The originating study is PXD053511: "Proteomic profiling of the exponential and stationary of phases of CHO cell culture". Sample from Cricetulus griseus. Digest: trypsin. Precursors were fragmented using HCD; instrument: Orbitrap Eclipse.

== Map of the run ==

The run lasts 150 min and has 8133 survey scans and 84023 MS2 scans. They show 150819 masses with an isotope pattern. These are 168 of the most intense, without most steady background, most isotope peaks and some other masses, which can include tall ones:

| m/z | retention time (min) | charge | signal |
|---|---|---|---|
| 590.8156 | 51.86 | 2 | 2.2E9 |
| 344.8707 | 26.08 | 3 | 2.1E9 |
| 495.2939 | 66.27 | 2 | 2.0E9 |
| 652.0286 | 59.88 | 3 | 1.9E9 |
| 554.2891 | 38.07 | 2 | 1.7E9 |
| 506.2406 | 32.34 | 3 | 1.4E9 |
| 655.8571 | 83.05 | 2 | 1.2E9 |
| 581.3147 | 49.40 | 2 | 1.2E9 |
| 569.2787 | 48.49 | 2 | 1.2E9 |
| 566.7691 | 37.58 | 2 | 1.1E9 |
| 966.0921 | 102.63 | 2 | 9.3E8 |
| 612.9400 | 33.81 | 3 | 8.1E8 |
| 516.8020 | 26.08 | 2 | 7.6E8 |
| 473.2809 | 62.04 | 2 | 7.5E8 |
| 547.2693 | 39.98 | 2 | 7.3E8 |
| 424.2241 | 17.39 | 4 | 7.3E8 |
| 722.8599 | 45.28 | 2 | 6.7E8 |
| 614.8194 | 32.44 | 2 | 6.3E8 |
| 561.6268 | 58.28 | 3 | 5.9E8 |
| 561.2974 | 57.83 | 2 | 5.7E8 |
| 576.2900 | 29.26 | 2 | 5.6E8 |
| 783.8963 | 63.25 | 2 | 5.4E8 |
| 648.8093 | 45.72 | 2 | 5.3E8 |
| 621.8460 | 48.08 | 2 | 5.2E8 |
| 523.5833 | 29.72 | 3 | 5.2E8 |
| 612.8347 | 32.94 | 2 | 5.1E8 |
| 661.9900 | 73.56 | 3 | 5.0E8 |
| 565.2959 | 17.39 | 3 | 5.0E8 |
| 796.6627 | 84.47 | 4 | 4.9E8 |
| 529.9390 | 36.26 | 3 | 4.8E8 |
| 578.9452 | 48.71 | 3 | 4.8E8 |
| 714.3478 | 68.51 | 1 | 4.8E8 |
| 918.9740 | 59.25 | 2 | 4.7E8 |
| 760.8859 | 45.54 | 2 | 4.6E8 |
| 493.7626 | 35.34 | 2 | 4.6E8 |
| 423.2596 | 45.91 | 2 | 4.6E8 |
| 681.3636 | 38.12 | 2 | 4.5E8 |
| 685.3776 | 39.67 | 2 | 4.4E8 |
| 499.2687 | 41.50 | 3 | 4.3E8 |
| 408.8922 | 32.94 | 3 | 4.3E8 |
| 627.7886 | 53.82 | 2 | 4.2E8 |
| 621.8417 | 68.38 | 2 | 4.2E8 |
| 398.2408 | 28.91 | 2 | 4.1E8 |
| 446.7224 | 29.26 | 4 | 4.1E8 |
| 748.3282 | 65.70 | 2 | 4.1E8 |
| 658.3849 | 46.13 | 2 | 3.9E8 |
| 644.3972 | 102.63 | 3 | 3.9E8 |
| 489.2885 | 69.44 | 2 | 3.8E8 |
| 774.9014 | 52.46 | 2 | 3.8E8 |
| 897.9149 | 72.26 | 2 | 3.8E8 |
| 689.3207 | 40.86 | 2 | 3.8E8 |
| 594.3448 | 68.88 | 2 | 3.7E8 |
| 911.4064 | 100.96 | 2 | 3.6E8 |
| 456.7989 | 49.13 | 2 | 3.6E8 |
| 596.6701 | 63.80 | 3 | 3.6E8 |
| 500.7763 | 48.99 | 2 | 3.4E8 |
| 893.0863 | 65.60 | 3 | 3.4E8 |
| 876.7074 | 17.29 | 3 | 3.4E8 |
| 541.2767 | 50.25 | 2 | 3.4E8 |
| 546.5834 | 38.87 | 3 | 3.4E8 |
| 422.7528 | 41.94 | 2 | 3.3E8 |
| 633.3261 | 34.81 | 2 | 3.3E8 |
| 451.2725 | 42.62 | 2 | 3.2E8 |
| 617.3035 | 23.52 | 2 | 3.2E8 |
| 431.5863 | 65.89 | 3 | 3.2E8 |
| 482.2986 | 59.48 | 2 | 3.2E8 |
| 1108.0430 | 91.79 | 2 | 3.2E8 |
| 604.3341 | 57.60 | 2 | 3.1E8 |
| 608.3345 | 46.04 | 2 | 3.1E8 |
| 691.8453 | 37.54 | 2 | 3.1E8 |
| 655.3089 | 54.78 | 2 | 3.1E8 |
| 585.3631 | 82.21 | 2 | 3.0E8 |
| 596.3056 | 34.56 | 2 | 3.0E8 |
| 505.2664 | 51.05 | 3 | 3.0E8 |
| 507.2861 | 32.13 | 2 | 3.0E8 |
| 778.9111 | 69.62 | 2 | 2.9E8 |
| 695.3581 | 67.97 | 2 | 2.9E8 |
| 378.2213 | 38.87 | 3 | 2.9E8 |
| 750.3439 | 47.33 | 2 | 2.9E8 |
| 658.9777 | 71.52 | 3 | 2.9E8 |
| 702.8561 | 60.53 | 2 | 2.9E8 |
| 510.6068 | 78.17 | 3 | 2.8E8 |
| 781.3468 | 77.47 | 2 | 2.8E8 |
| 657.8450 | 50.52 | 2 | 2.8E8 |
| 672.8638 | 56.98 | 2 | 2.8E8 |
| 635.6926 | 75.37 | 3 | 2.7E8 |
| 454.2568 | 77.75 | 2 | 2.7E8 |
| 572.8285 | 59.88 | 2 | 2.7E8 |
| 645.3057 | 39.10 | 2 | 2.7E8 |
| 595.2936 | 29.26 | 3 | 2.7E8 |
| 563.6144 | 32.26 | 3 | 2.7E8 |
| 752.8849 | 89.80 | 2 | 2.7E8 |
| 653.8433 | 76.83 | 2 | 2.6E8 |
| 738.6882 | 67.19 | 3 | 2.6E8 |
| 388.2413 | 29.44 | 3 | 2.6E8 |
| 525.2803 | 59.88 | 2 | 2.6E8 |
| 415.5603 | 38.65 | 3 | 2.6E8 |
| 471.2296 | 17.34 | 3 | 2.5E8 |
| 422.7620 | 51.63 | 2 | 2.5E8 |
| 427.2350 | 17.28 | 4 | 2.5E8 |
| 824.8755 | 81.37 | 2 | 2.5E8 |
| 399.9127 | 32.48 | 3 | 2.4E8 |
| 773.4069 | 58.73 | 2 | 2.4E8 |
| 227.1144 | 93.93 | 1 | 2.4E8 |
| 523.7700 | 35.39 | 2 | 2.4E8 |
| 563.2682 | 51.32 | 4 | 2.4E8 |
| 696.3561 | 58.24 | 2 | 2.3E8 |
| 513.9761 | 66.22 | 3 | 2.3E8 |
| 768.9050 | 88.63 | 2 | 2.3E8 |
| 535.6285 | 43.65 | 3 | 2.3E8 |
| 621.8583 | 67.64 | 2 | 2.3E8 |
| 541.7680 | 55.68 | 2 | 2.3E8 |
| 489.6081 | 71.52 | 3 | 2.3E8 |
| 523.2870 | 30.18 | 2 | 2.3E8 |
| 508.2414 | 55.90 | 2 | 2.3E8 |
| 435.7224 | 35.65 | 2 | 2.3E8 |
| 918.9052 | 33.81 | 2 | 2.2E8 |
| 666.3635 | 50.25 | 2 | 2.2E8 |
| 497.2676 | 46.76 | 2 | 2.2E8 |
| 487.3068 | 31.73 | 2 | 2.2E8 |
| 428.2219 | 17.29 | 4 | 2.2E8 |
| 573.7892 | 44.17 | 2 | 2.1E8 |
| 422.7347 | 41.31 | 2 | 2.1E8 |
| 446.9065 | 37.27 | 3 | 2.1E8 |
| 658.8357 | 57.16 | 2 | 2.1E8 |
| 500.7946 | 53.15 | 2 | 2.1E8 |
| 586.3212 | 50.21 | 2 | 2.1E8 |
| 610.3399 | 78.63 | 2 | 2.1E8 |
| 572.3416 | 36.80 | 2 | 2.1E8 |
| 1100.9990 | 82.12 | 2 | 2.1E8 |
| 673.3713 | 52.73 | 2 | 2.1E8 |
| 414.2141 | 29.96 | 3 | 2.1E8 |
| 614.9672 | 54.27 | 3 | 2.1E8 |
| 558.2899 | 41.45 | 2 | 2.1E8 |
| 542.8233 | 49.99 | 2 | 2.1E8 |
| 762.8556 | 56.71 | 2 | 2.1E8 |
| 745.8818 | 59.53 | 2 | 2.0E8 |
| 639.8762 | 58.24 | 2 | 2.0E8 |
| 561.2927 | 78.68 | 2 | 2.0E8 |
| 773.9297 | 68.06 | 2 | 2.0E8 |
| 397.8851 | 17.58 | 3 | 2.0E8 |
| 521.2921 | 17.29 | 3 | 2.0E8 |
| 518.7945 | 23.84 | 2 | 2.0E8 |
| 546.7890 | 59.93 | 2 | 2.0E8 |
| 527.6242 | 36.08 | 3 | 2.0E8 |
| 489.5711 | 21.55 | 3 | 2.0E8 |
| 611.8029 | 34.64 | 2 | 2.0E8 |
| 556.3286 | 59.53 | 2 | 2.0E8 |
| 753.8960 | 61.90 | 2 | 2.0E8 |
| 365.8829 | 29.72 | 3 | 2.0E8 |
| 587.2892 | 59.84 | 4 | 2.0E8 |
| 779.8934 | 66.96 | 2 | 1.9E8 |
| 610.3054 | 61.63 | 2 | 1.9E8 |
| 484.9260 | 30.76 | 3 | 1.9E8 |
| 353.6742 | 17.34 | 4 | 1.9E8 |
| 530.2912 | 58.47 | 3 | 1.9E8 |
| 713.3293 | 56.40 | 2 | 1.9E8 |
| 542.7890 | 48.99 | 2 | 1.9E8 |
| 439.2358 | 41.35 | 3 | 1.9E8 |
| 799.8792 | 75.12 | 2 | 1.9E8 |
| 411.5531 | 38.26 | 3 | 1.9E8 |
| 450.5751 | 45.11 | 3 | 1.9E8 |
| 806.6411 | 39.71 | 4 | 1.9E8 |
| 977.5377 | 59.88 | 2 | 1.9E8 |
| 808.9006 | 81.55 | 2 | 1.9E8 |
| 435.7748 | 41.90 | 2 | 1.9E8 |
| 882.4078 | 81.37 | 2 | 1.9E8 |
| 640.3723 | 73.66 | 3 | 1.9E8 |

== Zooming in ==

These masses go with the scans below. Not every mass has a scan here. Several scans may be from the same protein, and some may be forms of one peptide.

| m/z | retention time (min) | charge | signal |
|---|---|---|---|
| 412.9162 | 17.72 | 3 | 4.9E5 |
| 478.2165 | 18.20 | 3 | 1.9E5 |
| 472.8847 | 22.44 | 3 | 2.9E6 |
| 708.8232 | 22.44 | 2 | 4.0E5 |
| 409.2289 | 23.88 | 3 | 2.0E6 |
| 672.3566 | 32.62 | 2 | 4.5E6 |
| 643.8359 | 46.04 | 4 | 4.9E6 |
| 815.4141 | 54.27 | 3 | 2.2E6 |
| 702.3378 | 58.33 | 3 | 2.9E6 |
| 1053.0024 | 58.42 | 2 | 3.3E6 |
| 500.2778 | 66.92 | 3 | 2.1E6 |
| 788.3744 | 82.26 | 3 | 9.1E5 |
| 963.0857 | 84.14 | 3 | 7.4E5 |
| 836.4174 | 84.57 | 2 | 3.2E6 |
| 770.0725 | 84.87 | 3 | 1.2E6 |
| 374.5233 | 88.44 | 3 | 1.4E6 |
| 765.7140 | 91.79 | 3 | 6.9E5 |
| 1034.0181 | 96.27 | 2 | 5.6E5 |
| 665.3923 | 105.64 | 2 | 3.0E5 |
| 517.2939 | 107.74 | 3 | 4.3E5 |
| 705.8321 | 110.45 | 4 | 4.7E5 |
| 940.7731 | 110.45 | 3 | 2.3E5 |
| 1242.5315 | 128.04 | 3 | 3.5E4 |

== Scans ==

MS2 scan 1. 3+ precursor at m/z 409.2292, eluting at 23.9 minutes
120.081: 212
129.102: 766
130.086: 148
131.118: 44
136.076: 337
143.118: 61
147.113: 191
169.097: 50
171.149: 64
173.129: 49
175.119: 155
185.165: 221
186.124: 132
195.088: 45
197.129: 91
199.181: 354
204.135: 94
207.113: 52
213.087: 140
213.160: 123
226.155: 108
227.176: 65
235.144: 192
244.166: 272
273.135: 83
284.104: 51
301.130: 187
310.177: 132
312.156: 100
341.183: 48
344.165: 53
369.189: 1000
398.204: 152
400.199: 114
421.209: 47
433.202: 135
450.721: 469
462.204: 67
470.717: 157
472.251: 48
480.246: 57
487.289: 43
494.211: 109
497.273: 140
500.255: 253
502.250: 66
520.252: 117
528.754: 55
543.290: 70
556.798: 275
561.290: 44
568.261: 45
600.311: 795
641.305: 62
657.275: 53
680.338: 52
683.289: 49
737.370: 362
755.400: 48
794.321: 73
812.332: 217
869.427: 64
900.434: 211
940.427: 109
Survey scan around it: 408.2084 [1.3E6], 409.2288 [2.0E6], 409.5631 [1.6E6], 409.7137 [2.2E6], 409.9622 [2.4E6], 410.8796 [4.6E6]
Peak assignments:
ion	m/z
y1-H2O	129.102
y1-NH3	130.086
Imm-Y	136.076
y1	147.113
internal LV-CO	185.165
internal HG	195.088
a2	199.181
internal LV	213.160
y2-H2O	226.155
b2	227.176
y2	244.166
internal YH-CO	273.135
internal YH	301.130
y3-NH3	341.183
y7++	369.189
internal VYH	400.199
y8++	450.721
y4	472.251
y9++	500.255
y5	543.290
y10++	556.798
y6	600.311
y7	737.370
y8	900.434
Possible sequences:
1) ILVYHGANNPK [99%]
Likely also present: GKPDVVVKEDEEYK, 4+, precursor 409.46. Ions: b2 186.124, y2 310.177, b4 398.204, b5 497.273, y4 568.261, y5 683.289, y6 812.332, y7 940.427

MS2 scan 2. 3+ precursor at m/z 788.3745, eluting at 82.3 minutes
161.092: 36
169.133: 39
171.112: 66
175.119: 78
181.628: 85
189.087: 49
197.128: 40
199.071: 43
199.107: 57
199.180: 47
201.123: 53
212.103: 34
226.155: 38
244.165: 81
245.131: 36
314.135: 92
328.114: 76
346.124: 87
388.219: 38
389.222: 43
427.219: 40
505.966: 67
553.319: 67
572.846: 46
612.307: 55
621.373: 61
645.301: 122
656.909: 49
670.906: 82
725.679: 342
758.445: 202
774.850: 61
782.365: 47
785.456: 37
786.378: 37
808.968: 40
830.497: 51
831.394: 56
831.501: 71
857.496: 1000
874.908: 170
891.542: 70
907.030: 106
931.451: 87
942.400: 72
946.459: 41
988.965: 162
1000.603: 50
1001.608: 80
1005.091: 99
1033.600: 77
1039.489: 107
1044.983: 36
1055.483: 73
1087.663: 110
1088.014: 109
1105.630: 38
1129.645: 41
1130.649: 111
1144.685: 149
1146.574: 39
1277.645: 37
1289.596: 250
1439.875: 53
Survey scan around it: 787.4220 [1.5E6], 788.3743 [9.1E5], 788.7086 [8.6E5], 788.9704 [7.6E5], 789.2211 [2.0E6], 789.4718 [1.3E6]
Peak assignments:
ion	m/z
a2	161.092
y1	175.119
b2	189.087
internal PTD	314.135
internal PTDL	427.219
y10++	645.301
y18+++	725.679
y12++	774.850
precursor-H2O+++	782.365
y13++	831.394
y14++	874.908
y15++	931.451
y7	942.400
y16++	988.965
y17++	1039.489
y8	1055.483
y18++	1088.014
y10	1289.596
Possible sequences:
1) STPTDLSLC[Carbamidomethyl]VPHLYSC[Carbamidomethyl]LEDR [99%]
Likely also present: DTEVEGLSATTLLPK, 2+, precursor 787.42. Ions: y2 244.165, b3 346.124, y8 830.497, y10 1000.603, y11 1129.645

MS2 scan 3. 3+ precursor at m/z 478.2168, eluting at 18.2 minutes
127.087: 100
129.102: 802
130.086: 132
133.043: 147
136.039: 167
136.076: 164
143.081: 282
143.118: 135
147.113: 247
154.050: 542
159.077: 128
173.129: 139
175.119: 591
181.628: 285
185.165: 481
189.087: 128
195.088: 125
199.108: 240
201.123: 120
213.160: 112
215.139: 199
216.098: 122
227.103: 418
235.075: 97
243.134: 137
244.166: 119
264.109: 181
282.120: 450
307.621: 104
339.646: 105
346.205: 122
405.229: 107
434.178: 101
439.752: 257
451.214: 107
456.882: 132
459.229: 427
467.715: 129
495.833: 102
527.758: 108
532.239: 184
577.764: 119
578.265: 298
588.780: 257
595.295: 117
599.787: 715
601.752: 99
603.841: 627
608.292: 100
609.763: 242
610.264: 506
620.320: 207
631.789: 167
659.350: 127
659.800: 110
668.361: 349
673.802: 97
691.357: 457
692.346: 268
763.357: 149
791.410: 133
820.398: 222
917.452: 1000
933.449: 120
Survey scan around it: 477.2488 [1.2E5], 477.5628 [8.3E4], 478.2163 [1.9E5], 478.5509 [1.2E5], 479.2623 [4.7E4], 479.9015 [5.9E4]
Peak assignments:
ion	m/z
y1	175.119
b2	235.075
internal SGH-H2O	264.109
internal SGH	282.120
y3	405.229
precursor-CH4SO+++	456.882
y8++	459.229
y9++	527.758
y11++	599.787
y5	620.320
y6	691.357
y7	820.398
y8	917.452
Possible sequences:
1) SM[Oxidation]SGHPEASQMVR [99%]

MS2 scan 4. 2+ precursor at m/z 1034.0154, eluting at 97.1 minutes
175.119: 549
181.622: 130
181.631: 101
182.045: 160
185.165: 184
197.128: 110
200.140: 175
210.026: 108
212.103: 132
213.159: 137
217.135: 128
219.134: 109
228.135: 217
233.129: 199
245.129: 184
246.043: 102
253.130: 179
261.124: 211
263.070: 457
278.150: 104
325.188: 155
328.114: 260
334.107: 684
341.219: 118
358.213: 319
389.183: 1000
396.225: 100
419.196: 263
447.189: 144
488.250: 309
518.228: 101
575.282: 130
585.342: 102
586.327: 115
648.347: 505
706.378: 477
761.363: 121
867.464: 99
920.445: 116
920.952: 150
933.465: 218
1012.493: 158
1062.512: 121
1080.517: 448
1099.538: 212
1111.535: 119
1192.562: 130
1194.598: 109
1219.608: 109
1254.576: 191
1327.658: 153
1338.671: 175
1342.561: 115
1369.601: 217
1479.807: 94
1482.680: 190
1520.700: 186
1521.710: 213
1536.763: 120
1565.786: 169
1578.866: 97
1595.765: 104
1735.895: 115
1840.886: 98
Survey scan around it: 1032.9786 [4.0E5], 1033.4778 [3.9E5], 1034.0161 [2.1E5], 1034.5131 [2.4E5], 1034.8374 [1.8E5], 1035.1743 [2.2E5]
Peak assignments:
ion	m/z
a2	200.140
b2	228.135
y2	253.130
b3	325.188
b5	585.342
y6	648.347
y16++	920.445
y16++ M+1	920.952
y11	1254.576
y12	1369.601
y13	1482.680
y14	1595.765
Possible sequences:
1) NLPFLIDGYEEQPGLQPH [90%]

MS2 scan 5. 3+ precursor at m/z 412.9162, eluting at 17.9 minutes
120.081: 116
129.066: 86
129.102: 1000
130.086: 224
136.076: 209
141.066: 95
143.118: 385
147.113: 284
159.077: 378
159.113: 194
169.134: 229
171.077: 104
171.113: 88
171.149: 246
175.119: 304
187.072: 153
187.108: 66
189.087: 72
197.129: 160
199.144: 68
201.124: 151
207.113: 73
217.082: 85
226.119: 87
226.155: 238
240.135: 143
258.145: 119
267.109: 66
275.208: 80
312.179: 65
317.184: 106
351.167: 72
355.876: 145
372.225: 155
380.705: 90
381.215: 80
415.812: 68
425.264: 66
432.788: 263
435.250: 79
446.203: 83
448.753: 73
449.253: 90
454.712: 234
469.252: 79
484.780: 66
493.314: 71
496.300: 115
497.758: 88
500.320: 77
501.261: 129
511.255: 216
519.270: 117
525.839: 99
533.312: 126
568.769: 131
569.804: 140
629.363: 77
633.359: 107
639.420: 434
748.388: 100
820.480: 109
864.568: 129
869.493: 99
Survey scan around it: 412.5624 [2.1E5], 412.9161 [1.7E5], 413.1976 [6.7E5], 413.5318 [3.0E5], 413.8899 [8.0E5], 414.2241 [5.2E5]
Peak assignments:
ion	m/z
y1-H2O	129.102
y1-NH3	130.086
y1	147.113
a2	159.077
b2	187.072
internal ASV-H2O	240.135
internal ASV	258.145
y2	275.208
y8++	432.788
internal PGPLK	493.314
y10++	525.839
y6	639.420
y8	864.568
Possible sequences:
1) DASVPKPGPLKK [90%]
Likely also present: TDLC[Carbamidomethyl]DHALHR, 3+, precursor 413.20. Ions: y1 175.119, b2 217.082, y2 312.179, y3 425.264, y4 496.300, y5 633.359, y6 748.388

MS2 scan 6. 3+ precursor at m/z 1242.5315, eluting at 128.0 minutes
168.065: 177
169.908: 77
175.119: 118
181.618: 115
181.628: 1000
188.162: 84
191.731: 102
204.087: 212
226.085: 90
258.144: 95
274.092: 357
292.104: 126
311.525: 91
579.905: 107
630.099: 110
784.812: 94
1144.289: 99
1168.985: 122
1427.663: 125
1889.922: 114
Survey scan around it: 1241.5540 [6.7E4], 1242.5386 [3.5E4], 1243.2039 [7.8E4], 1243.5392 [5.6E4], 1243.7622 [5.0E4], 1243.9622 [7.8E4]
Peak assignments: none
Possible sequences: unassigned

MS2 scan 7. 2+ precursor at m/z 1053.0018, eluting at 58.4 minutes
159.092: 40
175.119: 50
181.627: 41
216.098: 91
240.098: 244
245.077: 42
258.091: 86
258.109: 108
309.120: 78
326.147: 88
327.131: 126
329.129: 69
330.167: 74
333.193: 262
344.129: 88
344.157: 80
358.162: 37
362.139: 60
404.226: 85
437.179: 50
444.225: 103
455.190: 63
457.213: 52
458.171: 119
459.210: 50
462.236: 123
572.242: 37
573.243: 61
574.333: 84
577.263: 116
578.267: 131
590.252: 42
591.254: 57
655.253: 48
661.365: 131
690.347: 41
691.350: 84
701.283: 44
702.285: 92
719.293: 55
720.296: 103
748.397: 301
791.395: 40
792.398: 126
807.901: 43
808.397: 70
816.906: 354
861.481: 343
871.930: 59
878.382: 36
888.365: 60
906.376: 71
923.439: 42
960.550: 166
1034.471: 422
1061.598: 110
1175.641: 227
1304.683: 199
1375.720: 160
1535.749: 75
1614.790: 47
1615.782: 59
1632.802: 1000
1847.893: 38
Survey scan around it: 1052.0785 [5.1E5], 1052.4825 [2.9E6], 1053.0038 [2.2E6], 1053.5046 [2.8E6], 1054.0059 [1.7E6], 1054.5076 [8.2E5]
Peak assignments:
ion	m/z
y1	175.119
internal QS	216.098
b2-H2O	240.098
internal PC[Carbamidomethyl]	258.091
b2	258.109
internal QSQ-H2O	326.147
b3-H2O	327.131
internal PC[Carbamidomethyl]A	329.129
internal QSQ	344.157
y4	404.226
b4-H2O	455.190
internal PC[Carbamidomethyl]AE	458.171
y6	574.333
y7	661.365
y8	748.397
y16-H2O++	807.901
y16-NH3++	808.397
y16++	816.906
y9	861.481
y17-H2O++	871.930
y10	960.550
y11	1061.598
y12	1175.641
y13	1304.683
y14	1375.720
y15	1535.749
y16-H2O	1614.790
y16-NH3	1615.782
y16	1632.802
y18	1847.893
Possible sequences:
1) EQSQPC[Carbamidomethyl]AENTVLSSGLSAAR [99%]

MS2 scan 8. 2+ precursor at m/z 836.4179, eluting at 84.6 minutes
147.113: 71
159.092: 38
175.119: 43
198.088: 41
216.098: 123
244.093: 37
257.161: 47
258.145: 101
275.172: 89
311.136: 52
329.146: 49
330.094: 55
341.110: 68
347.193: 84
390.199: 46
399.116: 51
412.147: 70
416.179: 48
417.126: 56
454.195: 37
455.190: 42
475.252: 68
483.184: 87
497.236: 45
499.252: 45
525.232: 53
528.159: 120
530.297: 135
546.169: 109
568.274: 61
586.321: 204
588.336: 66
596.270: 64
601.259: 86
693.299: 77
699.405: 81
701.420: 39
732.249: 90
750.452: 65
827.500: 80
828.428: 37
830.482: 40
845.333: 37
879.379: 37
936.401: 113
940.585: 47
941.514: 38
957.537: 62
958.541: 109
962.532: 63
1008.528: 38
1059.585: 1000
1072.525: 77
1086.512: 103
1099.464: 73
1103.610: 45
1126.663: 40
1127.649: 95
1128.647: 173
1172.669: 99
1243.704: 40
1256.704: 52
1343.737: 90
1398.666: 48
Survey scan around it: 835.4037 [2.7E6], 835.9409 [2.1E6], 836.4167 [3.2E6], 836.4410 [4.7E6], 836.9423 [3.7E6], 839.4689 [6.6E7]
Peak assignments:
ion	m/z
y1	147.113
Imm-W	159.092
y2-H2O	257.161
y2-NH3	258.145
y2	275.172
b3	330.094
y3	390.199
b4-H2O	399.116
b4	417.126
b5-H2O	528.159
b5	546.169
y5	586.321
y6	699.405
b6	732.249
y7	827.500
b7	845.333
y8	940.585
b9	1086.512
y9	1126.663
Possible sequences:
1) [Acetyl]-GDDSEWLKLPVDQK [99%]

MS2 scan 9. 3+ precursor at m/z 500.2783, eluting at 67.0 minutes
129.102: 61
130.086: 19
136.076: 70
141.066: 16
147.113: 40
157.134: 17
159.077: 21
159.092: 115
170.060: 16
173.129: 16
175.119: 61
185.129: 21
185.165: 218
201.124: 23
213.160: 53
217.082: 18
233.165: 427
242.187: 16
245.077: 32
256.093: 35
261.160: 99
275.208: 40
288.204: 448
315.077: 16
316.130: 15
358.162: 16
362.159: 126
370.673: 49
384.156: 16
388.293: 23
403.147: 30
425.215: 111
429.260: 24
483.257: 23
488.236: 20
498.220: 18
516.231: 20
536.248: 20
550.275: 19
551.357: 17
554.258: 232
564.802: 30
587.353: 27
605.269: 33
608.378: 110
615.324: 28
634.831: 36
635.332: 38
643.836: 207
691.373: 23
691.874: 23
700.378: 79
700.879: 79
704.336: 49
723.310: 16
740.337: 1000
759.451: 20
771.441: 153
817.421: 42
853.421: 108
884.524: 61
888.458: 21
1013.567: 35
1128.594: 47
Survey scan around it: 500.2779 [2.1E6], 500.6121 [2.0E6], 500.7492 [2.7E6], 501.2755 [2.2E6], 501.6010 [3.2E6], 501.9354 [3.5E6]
Peak assignments:
ion	m/z
y1-H2O	129.102
y1-NH3	130.086
Imm-Y	136.076
y1	147.113
a2	185.165
b2	213.160
a3	242.187
y2	275.208
internal DEL	358.162
internal YGY	384.156
y3	388.293
internal GTDE	403.147
y4	551.357
y9++	564.802
y5	608.378
y10++	615.324
y11-H2O++	634.831
y11-H2O++ M+1	635.332
y11++	643.836
y12-H2O++	691.373
y12-H2O++ M+1	691.874
y12++	700.378
y12++ M+1	700.879
y6	771.441
y7	884.524
y8	1013.567
y9	1128.594
Possible sequences:
1) VLGTDELYGYLKK [99%]
Likely also present: FLWESYR, 2+, precursor 500.75. Ions: y1 175.119, b2 261.160, y3 425.215, y4 554.258, y5 740.337, y6 853.421

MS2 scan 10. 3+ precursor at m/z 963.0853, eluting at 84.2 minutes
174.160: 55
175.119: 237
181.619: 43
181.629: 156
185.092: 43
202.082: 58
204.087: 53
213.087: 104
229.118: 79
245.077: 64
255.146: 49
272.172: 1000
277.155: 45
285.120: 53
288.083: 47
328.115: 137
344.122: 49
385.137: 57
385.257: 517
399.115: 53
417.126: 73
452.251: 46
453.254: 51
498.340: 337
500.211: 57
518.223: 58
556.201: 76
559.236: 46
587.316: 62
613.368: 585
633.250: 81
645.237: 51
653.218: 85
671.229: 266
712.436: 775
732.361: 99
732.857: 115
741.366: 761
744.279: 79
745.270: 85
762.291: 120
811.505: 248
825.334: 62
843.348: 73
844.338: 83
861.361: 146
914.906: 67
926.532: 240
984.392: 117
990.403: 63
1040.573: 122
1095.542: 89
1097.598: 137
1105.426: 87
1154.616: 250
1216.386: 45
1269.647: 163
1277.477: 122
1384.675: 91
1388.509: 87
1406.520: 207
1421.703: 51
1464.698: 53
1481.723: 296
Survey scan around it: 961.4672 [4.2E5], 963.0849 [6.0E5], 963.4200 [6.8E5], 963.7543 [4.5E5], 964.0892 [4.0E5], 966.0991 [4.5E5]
Peak assignments:
ion	m/z
y1	175.119
internal PD-CO	185.092
b2	202.082
internal PD	213.087
internal EV	229.118
internal DE	245.077
y2-NH3	255.146
y2	272.172
b3-H2O	285.120
internal DGD	288.083
internal PDD	328.115
internal DGGN	344.122
internal PDDG	385.137
y3	385.257
internal EDGD	417.126
y4	498.340
b6-H2O	500.211
b6	518.223
internal PDDGGN	556.201
y5	613.368
b7	633.250
y6	712.436
y14-H2O++	732.361
y14-NH3++	732.857
y14++	741.366
b8-H2O	744.279
b8-NH3	745.270
b8	762.291
y7	811.505
b9-H2O	843.348
b9-NH3	844.338
b9	861.361
y8	926.532
b10	990.403
y9	1040.573
y10	1097.598
b11	1105.426
y11	1154.616
y12	1269.647
b13	1277.477
y13	1384.675
b14-H2O	1388.509
b14	1406.520
y14-NH3	1464.698
y14	1481.723
Possible sequences:
1) NSTSGADEVEDGDEPDDGGNDVVDLLPR [99%]

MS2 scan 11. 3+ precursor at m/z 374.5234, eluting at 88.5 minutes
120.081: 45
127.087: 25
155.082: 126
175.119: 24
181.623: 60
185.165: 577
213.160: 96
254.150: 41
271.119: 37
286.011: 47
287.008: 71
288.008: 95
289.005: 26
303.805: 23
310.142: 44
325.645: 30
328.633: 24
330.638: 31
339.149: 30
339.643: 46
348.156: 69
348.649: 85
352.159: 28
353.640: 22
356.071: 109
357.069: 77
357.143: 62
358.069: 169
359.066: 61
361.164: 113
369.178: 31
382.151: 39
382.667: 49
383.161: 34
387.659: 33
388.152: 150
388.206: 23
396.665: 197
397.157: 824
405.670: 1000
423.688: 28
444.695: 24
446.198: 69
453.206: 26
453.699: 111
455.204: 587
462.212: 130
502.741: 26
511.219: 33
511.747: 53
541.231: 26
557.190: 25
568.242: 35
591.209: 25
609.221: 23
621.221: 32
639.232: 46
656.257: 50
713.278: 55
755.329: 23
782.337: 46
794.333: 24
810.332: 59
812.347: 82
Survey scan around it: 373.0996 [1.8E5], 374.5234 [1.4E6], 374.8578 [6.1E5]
Peak assignments:
ion	m/z
a2	185.165
b2	213.160
y9+++	303.805
y6-NH3	639.232
y6	656.257
y7	755.329
y8-H2O	794.333
y8	812.347
Possible sequences:
1) VLPGVDALSNV plus a calcium ion in place of two protons (+37.947 Da), site not determined [40%]

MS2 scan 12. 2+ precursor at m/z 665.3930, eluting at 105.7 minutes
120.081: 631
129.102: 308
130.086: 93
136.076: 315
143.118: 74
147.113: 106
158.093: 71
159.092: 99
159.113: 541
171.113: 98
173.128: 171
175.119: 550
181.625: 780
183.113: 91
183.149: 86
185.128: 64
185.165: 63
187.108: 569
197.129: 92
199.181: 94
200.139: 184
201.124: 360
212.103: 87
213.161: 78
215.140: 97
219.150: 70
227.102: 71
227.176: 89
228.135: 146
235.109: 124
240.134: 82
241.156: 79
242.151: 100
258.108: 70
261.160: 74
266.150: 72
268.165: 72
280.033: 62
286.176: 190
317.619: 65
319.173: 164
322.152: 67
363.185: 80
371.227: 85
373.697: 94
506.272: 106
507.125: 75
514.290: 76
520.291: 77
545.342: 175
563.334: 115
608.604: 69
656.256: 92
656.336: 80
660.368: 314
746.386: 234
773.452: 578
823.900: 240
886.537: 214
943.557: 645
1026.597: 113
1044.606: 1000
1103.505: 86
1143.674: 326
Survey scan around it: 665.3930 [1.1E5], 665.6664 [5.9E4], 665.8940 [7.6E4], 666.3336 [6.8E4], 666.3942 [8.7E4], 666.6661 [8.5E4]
Peak assignments:
ion	m/z
internal GL-CO	143.118
y1-NH3	158.093
a2	159.113
internal GL	171.113
internal VT-CO	173.128
y1	175.119
internal VT-H2O	183.113
b2	187.108
internal LI-CO	199.181
internal VT	201.124
internal LI	227.176
b3-H2O	268.165
b3	286.176
y3	319.173
internal VTGL	371.227
y10-NH3++	514.290
y5	545.342
y11-H2O++	563.334
y6	660.368
y7	773.452
y8	886.537
y9	943.557
y10-H2O	1026.597
y10	1044.606
y11	1143.674
Possible sequences:
1) SVVTGLIDLLGSR [99%]

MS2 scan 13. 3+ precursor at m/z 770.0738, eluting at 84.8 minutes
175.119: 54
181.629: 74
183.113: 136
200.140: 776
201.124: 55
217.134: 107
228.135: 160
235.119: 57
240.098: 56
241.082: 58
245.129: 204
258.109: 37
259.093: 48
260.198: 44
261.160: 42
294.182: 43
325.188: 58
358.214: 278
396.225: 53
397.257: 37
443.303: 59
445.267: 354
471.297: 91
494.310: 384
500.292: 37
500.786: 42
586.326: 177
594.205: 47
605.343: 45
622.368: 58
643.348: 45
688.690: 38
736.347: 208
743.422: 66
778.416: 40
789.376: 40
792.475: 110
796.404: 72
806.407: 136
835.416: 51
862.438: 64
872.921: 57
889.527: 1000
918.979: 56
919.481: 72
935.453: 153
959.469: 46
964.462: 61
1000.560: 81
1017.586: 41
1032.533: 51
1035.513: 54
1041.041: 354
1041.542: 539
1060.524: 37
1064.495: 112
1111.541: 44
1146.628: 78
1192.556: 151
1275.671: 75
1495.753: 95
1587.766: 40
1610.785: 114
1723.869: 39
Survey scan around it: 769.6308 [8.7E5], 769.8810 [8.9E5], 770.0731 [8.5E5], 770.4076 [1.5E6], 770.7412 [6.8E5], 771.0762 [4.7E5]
Relative to scan 4, this peptide measures about 241.18 Da heavier. Shared peaks include that scan's b2 and b3. Shifted by that mass: that scan's y2 to 494.310 (y4 here), y6 to 889.527 (y8 here), y11 to 1495.753 (y13 here), y12 to 1610.785 (y14 here), y13 to 1723.869 (y15 here).
Peak assignments:
ion	m/z
a2	200.140
internal PF-CO	217.134
b2	228.135
internal PH	235.119
internal EQ-H2O	240.098
internal EE-H2O	241.082
internal PF	245.129
internal EQ	258.109
internal EE	259.093
y2	260.198
internal FL	261.160
b3	325.188
internal LPF	358.214
internal QPGL	396.225
y3	397.257
y8++	445.267
internal LPFL	471.297
y4	494.310
y9-NH3++	500.786
internal PFLID	586.326
y5-NH3	605.343
y5	622.368
internal PFLIDG	643.348
y7	792.475
y15++	862.438
y8	889.527
y16++	918.979
y16++ M+1	919.481
y9-NH3	1000.560
y9	1017.586
y18-NH3++	1032.533
y18++	1041.041
y18++ M+1	1041.542
y10	1146.628
y11	1275.671
y13	1495.753
y14	1610.785
y15	1723.869
Possible sequences:
1) NLPFLIDGYEEQPGLQPHIK [99%]

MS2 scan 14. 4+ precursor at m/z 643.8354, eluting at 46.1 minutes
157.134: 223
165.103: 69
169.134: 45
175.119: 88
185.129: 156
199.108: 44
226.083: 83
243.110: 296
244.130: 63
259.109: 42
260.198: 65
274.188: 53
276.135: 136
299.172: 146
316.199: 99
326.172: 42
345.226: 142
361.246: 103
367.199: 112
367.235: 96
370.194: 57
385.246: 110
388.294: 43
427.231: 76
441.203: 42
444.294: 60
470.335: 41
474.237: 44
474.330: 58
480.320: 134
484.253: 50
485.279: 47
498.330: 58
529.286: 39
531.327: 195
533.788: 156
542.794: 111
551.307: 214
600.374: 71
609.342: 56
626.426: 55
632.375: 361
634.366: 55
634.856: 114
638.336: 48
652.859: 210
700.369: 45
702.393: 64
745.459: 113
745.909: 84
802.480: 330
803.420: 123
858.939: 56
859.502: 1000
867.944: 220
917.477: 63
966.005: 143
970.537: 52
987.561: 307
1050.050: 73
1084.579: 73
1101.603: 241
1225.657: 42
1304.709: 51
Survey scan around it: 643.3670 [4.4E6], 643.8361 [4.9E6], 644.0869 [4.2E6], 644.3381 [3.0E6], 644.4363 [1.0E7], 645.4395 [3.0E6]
Peak assignments:
ion	m/z
b2-NH3	259.109
b2	276.135
y3	388.294
b4	474.237
y5	600.374
y11++	609.342
y12++	652.859
y20+++	700.369
y13++	702.393
y14++	745.909
y15++	803.420
y16-H2O++	858.939
y16++	867.944
y17++	917.477
y18++	966.005
y20++	1050.050
y12	1304.709
Possible sequences:
1) FQPTPAPVEDSVSSTTEAKPDLKK [98%]

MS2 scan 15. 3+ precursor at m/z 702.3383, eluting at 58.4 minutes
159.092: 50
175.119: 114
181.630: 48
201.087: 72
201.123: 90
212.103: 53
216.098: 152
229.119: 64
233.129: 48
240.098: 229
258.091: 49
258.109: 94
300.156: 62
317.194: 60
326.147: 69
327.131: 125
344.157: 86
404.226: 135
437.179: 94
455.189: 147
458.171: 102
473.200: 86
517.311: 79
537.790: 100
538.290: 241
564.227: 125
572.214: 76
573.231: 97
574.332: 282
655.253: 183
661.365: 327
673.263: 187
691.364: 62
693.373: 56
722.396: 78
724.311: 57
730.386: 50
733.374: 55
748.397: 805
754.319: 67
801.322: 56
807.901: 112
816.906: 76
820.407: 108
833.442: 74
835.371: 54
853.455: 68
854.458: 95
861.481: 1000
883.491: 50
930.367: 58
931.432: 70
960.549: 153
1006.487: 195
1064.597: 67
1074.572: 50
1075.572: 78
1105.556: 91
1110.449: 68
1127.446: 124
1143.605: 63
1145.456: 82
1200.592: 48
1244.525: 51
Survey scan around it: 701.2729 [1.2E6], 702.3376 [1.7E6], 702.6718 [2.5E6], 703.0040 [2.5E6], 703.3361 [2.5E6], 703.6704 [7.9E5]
Same neutral mass as scan 7, in a different charge state and at about the same time. Shared peaks include that scan's y1, y4, y6, y7, y8, y9, y10 and y16++.
Peak assignments:
ion	m/z
y1	175.119
internal AE	201.087
internal TV	201.123
internal QS	216.098
b2-H2O	240.098
internal PC[Carbamidomethyl]	258.091
b2	258.109
y3	317.194
internal QSQ-H2O	326.147
b3-H2O	327.131
internal QSQ	344.157
y4	404.226
b4-H2O	455.189
internal PC[Carbamidomethyl]AE	458.171
b4	473.200
y5	517.311
internal PC[Carbamidomethyl]AEN	572.214
y6	574.332
y7	661.365
internal PC[Carbamidomethyl]AENT	673.263
y8-H2O	730.386
y8	748.397
b7	801.322
y16-H2O++	807.901
y16++	816.906
y9	861.481
b8	930.367
y10	960.549
b10-H2O	1127.446
b10	1145.456
b11	1244.525
Possible sequences:
1) EQSQPC[Carbamidomethyl]AENTVLSSGLSAAR [99%]

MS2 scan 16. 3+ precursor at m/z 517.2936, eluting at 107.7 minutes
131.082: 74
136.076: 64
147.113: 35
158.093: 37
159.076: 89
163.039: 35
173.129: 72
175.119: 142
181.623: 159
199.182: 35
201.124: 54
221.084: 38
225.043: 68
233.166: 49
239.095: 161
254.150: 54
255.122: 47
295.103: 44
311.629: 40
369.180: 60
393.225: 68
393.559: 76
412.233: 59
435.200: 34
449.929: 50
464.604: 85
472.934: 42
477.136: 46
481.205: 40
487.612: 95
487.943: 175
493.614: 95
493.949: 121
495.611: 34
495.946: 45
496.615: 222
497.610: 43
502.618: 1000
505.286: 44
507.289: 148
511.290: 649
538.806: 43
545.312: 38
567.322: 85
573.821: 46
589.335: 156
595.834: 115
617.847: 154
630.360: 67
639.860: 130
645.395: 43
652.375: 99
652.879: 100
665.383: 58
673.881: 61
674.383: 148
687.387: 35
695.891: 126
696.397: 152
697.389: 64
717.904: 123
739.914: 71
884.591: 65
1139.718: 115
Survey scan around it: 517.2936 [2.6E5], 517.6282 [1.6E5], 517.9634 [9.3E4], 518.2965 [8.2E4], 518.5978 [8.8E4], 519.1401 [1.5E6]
Peak assignments: none
Possible sequences: unknown

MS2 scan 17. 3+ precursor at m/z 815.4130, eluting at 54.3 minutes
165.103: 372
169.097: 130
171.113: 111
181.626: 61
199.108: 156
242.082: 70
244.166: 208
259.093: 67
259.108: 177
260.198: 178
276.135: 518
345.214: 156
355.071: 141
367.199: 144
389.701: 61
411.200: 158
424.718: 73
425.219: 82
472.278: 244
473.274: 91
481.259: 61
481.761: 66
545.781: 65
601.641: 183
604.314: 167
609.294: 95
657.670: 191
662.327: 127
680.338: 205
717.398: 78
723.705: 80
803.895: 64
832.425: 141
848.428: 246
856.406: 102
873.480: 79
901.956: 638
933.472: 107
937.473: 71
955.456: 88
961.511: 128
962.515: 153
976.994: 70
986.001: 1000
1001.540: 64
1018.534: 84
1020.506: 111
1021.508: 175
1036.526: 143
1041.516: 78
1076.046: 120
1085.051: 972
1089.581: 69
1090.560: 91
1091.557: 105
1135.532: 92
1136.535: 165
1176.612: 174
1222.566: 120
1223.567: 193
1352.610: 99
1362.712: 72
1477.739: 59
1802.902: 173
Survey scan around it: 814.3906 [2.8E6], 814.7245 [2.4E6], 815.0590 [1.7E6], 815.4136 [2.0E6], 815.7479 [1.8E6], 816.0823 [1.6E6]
Compared with scan 14, the neutral mass is about 128.10 Da lighter. The peaks in common include that scan's b2. Shifted by that mass, divided by the ion's charge: scan 14's y3 to 260.198 (y2 here), y5 to 472.278 (y4 here), y12 to 1176.612 (y11 here), y16++ to 803.895 (y15++ here), y18++ to 901.956 (y17++ here).
Peak assignments:
ion	m/z
internal PA	169.097
internal PT-CO	171.113
internal PT	199.108
b2-NH3	259.108
y2	260.198
b2	276.135
internal PTPA	367.199
y4	472.278
y21+++	723.705
y15++	803.895
y17++	901.956
y18++	937.473
y19-H2O++	976.994
y19++	986.001
y20++	1036.526
y21-H2O++	1076.046
y21++	1085.051
y10	1089.581
y11	1176.612
y13	1362.712
y14	1477.739
y17	1802.902
Possible sequences:
1) FQPTPAPVEDSVSSTTEAKPDLK [99%]
Likely also present: ATHTPTAPALEESDSTDIMQTPK, 3+, precursor 814.39. Ions: y2 244.166, y3 345.214, b4 411.200, y4 473.274, y5 604.314, b7 680.338, y6 717.398, y7 832.425, b9 848.428, y8 933.472, b10 961.511, y9 1020.506, b11 1090.560, y10 1135.532, y11 1222.566

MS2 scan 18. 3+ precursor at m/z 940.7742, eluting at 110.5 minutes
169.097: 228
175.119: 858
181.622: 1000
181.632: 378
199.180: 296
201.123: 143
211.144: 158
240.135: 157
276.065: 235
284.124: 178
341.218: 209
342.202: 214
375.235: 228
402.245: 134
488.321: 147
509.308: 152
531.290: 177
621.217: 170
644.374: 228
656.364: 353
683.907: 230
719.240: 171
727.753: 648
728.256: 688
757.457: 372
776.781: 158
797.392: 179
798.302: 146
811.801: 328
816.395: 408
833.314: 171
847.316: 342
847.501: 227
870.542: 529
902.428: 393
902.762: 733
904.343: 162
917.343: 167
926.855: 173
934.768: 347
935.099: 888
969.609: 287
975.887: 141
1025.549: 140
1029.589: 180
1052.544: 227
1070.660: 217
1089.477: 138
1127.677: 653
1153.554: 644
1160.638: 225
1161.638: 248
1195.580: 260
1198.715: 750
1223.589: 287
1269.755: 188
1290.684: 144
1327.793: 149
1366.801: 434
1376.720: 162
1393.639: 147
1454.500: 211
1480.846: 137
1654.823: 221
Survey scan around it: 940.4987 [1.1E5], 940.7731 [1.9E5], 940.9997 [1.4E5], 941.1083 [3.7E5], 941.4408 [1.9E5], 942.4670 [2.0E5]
Peak assignments:
ion	m/z
y1	175.119
internal PAA	240.135
b2	276.065
y3	402.245
y4	531.290
y5	644.374
y13++	683.907
y6	757.457
y7	870.542
y25+++	902.428
y25+++ M+1	902.762
precursor-H2O+++	934.768
precursor-NH3+++	935.099
y8	969.609
y9	1070.660
y10	1127.677
y11	1198.715
y23++	1223.589
y12	1269.755
y13	1366.801
b13	1454.500
y14	1480.846
Possible sequences:
1) DC[Carbamidomethyl]VGPEVENAC[Carbamidomethyl]ANPAAGTVILLENLR plus a calcium ion in place of two protons (+37.947 Da), site not determined [90%]

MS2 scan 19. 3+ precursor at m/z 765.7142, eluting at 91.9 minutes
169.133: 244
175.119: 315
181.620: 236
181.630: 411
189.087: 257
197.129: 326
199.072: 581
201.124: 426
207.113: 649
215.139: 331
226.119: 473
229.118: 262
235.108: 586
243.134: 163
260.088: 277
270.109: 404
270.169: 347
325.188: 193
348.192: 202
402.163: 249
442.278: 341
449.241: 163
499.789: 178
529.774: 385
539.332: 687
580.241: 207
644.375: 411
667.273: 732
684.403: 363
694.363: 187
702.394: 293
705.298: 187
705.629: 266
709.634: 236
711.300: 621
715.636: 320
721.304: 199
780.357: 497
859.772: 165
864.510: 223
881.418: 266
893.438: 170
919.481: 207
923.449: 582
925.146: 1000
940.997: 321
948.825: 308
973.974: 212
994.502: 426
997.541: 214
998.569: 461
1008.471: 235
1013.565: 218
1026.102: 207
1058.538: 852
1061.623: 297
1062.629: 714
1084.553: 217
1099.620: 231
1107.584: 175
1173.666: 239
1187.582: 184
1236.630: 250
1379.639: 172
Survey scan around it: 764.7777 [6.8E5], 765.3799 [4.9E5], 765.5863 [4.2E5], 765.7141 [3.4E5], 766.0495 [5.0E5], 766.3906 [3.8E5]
Peak assignments:
ion	m/z
a2	207.113
b2	235.108
b3	348.192
b4	449.241
y8++	499.789
y15++	923.449
y16++	973.974
y8	998.569
y9	1099.620
Possible sequences:
1) SFLTPC[Carbamidomethyl]C[Carbamidomethyl]SLETPLDLHLYK via the M+1 peak [85%]

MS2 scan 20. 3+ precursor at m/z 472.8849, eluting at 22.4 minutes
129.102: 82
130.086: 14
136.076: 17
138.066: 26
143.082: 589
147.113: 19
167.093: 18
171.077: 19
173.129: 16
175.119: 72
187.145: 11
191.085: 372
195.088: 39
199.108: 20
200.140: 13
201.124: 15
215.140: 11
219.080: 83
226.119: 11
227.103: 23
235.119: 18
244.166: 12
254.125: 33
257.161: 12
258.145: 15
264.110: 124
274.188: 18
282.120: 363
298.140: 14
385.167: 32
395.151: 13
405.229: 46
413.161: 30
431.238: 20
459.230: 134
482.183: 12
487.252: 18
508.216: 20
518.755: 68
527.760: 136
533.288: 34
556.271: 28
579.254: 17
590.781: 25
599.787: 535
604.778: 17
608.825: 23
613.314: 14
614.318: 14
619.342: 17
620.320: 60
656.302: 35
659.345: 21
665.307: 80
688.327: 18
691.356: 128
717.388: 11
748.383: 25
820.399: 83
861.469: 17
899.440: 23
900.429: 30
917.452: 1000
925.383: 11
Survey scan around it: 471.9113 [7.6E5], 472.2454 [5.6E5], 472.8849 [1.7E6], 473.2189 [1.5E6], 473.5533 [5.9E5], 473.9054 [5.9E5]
Compared with scan 3, this peptide measures about 16.00 Da lighter. Shared peaks include that scan's y3, y5, y6, y7, y8, y8++, y9++ and y11++. Shifted by that mass: scan 3's b2 to 219.080.
Peak assignments:
ion	m/z
internal GH-CO	167.093
y1	175.119
a2	191.085
internal GH	195.088
internal PE-CO	199.108
b2	219.080
internal PE	227.103
internal HP	235.119
y2-NH3	257.161
internal SGH-H2O	264.110
y2	274.188
internal SGH	282.120
internal PEA	298.140
y3	405.229
internal MSGH	413.161
y8++	459.230
b5-H2O	482.183
y9-H2O++	518.755
y9++	527.760
y4	533.288
y10++	556.271
y11-H2O++	590.781
y11++	599.787
y5	620.320
y12-H2O++	656.302
y12++	665.307
y6	691.356
y7	820.399
y8-H2O	899.440
y8-NH3	900.429
y8	917.452
Possible sequences:
1) SMSGHPEASQMVR [99%]

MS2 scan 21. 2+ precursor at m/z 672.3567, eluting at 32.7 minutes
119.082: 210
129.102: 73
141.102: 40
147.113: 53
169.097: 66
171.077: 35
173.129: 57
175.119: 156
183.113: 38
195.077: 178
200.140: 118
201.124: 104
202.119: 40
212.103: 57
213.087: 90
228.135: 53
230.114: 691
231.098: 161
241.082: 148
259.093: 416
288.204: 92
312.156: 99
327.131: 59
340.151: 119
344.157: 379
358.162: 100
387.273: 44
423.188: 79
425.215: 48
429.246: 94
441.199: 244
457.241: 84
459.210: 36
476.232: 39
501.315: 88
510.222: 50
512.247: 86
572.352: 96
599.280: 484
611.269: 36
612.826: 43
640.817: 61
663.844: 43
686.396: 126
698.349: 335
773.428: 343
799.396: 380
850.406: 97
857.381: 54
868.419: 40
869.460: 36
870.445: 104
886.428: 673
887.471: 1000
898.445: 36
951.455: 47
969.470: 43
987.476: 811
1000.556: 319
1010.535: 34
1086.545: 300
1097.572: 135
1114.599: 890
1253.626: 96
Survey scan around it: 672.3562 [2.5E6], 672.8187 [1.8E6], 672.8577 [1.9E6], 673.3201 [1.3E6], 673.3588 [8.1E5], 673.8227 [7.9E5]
Peak assignments:
ion	m/z
y1	175.119
internal NI-CO	200.140
a2	202.119
b2-H2O	212.103
b2-NH3	213.087
internal NI	228.135
b2	230.114
y2	288.204
b3-NH3	327.131
b3	344.157
y3	387.273
a4	429.246
b4	457.241
y4	501.315
y5	572.352
y11-H2O++	612.826
precursor-NH3++	663.844
y6	686.396
y7	773.428
y8-H2O	869.460
y8-NH3	870.445
y8	887.471
y9	1000.556
y10-NH3	1097.572
y10	1114.599
Possible sequences:
1) TQNINSNANVLR [99%]
Likely also present: EEVTSTVSSSYR, 2+, precursor 672.82. Ions: b2 259.093, b3 358.162, y3 425.215, b4 459.210, y4 512.247, y5 599.280, y6 698.349, y7 799.396, y8 886.428, y9 987.476, y10 1086.545

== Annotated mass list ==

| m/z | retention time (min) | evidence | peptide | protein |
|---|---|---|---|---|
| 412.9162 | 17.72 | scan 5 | DASVPKPGPLKK | Ckap5 |
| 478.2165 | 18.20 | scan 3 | SM[Oxidation]SGHPEASQMVR | Ckap5 |
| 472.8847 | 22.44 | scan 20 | SMSGHPEASQMVR | Ckap5 |
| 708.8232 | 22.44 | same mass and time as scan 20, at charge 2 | SMSGHPEASQMVR | Ckap5 |
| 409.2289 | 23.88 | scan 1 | ILVYHGANNPK | Ttc13 |
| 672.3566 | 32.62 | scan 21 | TQNINSNANVLR | Ckap5 |
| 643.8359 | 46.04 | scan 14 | FQPTPAPVEDSVSSTTEAKPDLKK | Ckap5 |
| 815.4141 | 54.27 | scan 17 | FQPTPAPVEDSVSSTTEAKPDLK | Ckap5 |
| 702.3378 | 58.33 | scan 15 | EQSQPC[Carbamidomethyl]AENTVLSSGLSAAR | Csnk2a2 |
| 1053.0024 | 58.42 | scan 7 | EQSQPC[Carbamidomethyl]AENTVLSSGLSAAR | Csnk2a2 |
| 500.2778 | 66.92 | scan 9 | VLGTDELYGYLKK | Csnk2a2 |
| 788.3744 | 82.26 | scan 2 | STPTDLSLC[Carbamidomethyl]VPHLYSC[Carbamidomethyl]LEDR | Ckap5 |
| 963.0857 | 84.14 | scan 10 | NSTSGADEVEDGDEPDDGGNDVVDLLPR | Ckap5 |
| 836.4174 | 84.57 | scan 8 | [Acetyl]-GDDSEWLKLPVDQK | Ckap5 |
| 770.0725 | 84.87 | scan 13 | NLPFLIDGYEEQPGLQPHIK | Ttc13 |
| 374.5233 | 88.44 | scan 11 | VLPGVDALSNV plus a calcium ion in place of two protons (+37.947 Da), site not determined (only a guess) | PGK1, if the peptide is right |
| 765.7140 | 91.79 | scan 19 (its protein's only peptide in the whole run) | SFLTPC[Carbamidomethyl]C[Carbamidomethyl]SLETPLDLHLYK via the M+1 peak | Fastkd3 (rests on one peptide) |
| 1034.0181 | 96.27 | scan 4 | NLPFLIDGYEEQPGLQPH | Ttc13 |
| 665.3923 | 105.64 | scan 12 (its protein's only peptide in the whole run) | SVVTGLIDLLGSR | Fastkd3 (rests on one peptide) |
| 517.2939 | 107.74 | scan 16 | unknown | - |
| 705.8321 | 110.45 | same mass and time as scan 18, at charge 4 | DC[Carbamidomethyl]VGPEVENAC[Carbamidomethyl]ANPAAGTVILLENLR + a calcium ion in place of two protons (+37.947 Da) (site open) | PGK1 |
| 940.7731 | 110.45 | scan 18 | DC[Carbamidomethyl]VGPEVENAC[Carbamidomethyl]ANPAAGTVILLENLR with a calcium ion in place of two protons (+37.947 Da); the site is not settled | PGK1 |
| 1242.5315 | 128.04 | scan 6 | unknown | - |

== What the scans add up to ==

- Scans 1, 4 and 13: 3 peptides of Tetratricopeptide repeat domain 13 (Ttc13, A0A061IDV8). These scans cover residues 453-472 and 614-624 of its 846 residues.
- Scans 2, 3, 5, 8, 10, 14, 17, 20 and 21: 8 peptides of Cytoskeleton-associated protein 5 (Ckap5, A0A8C2M2M6). These scans cover residues 2-15, 534-545, 827-854, 1011-1030, 1103-1126, 1442-1453 and 1469-1481 of its 2032 residues.
- Scans 7, 9 and 15: 2 peptides of Casein kinase II subunit alpha (Csnk2a2, A0A8C2LCN7). These scans cover residues 249-261 and 331-350 of its 350 residues.
- Scans 12 and 19: 2 peptides of FAST kinase domain-containing protein 3, mitochondrial isoform X1 (Fastkd3, A0A9J7FDK9). These scans cover residues 520-551 of its 685 residues.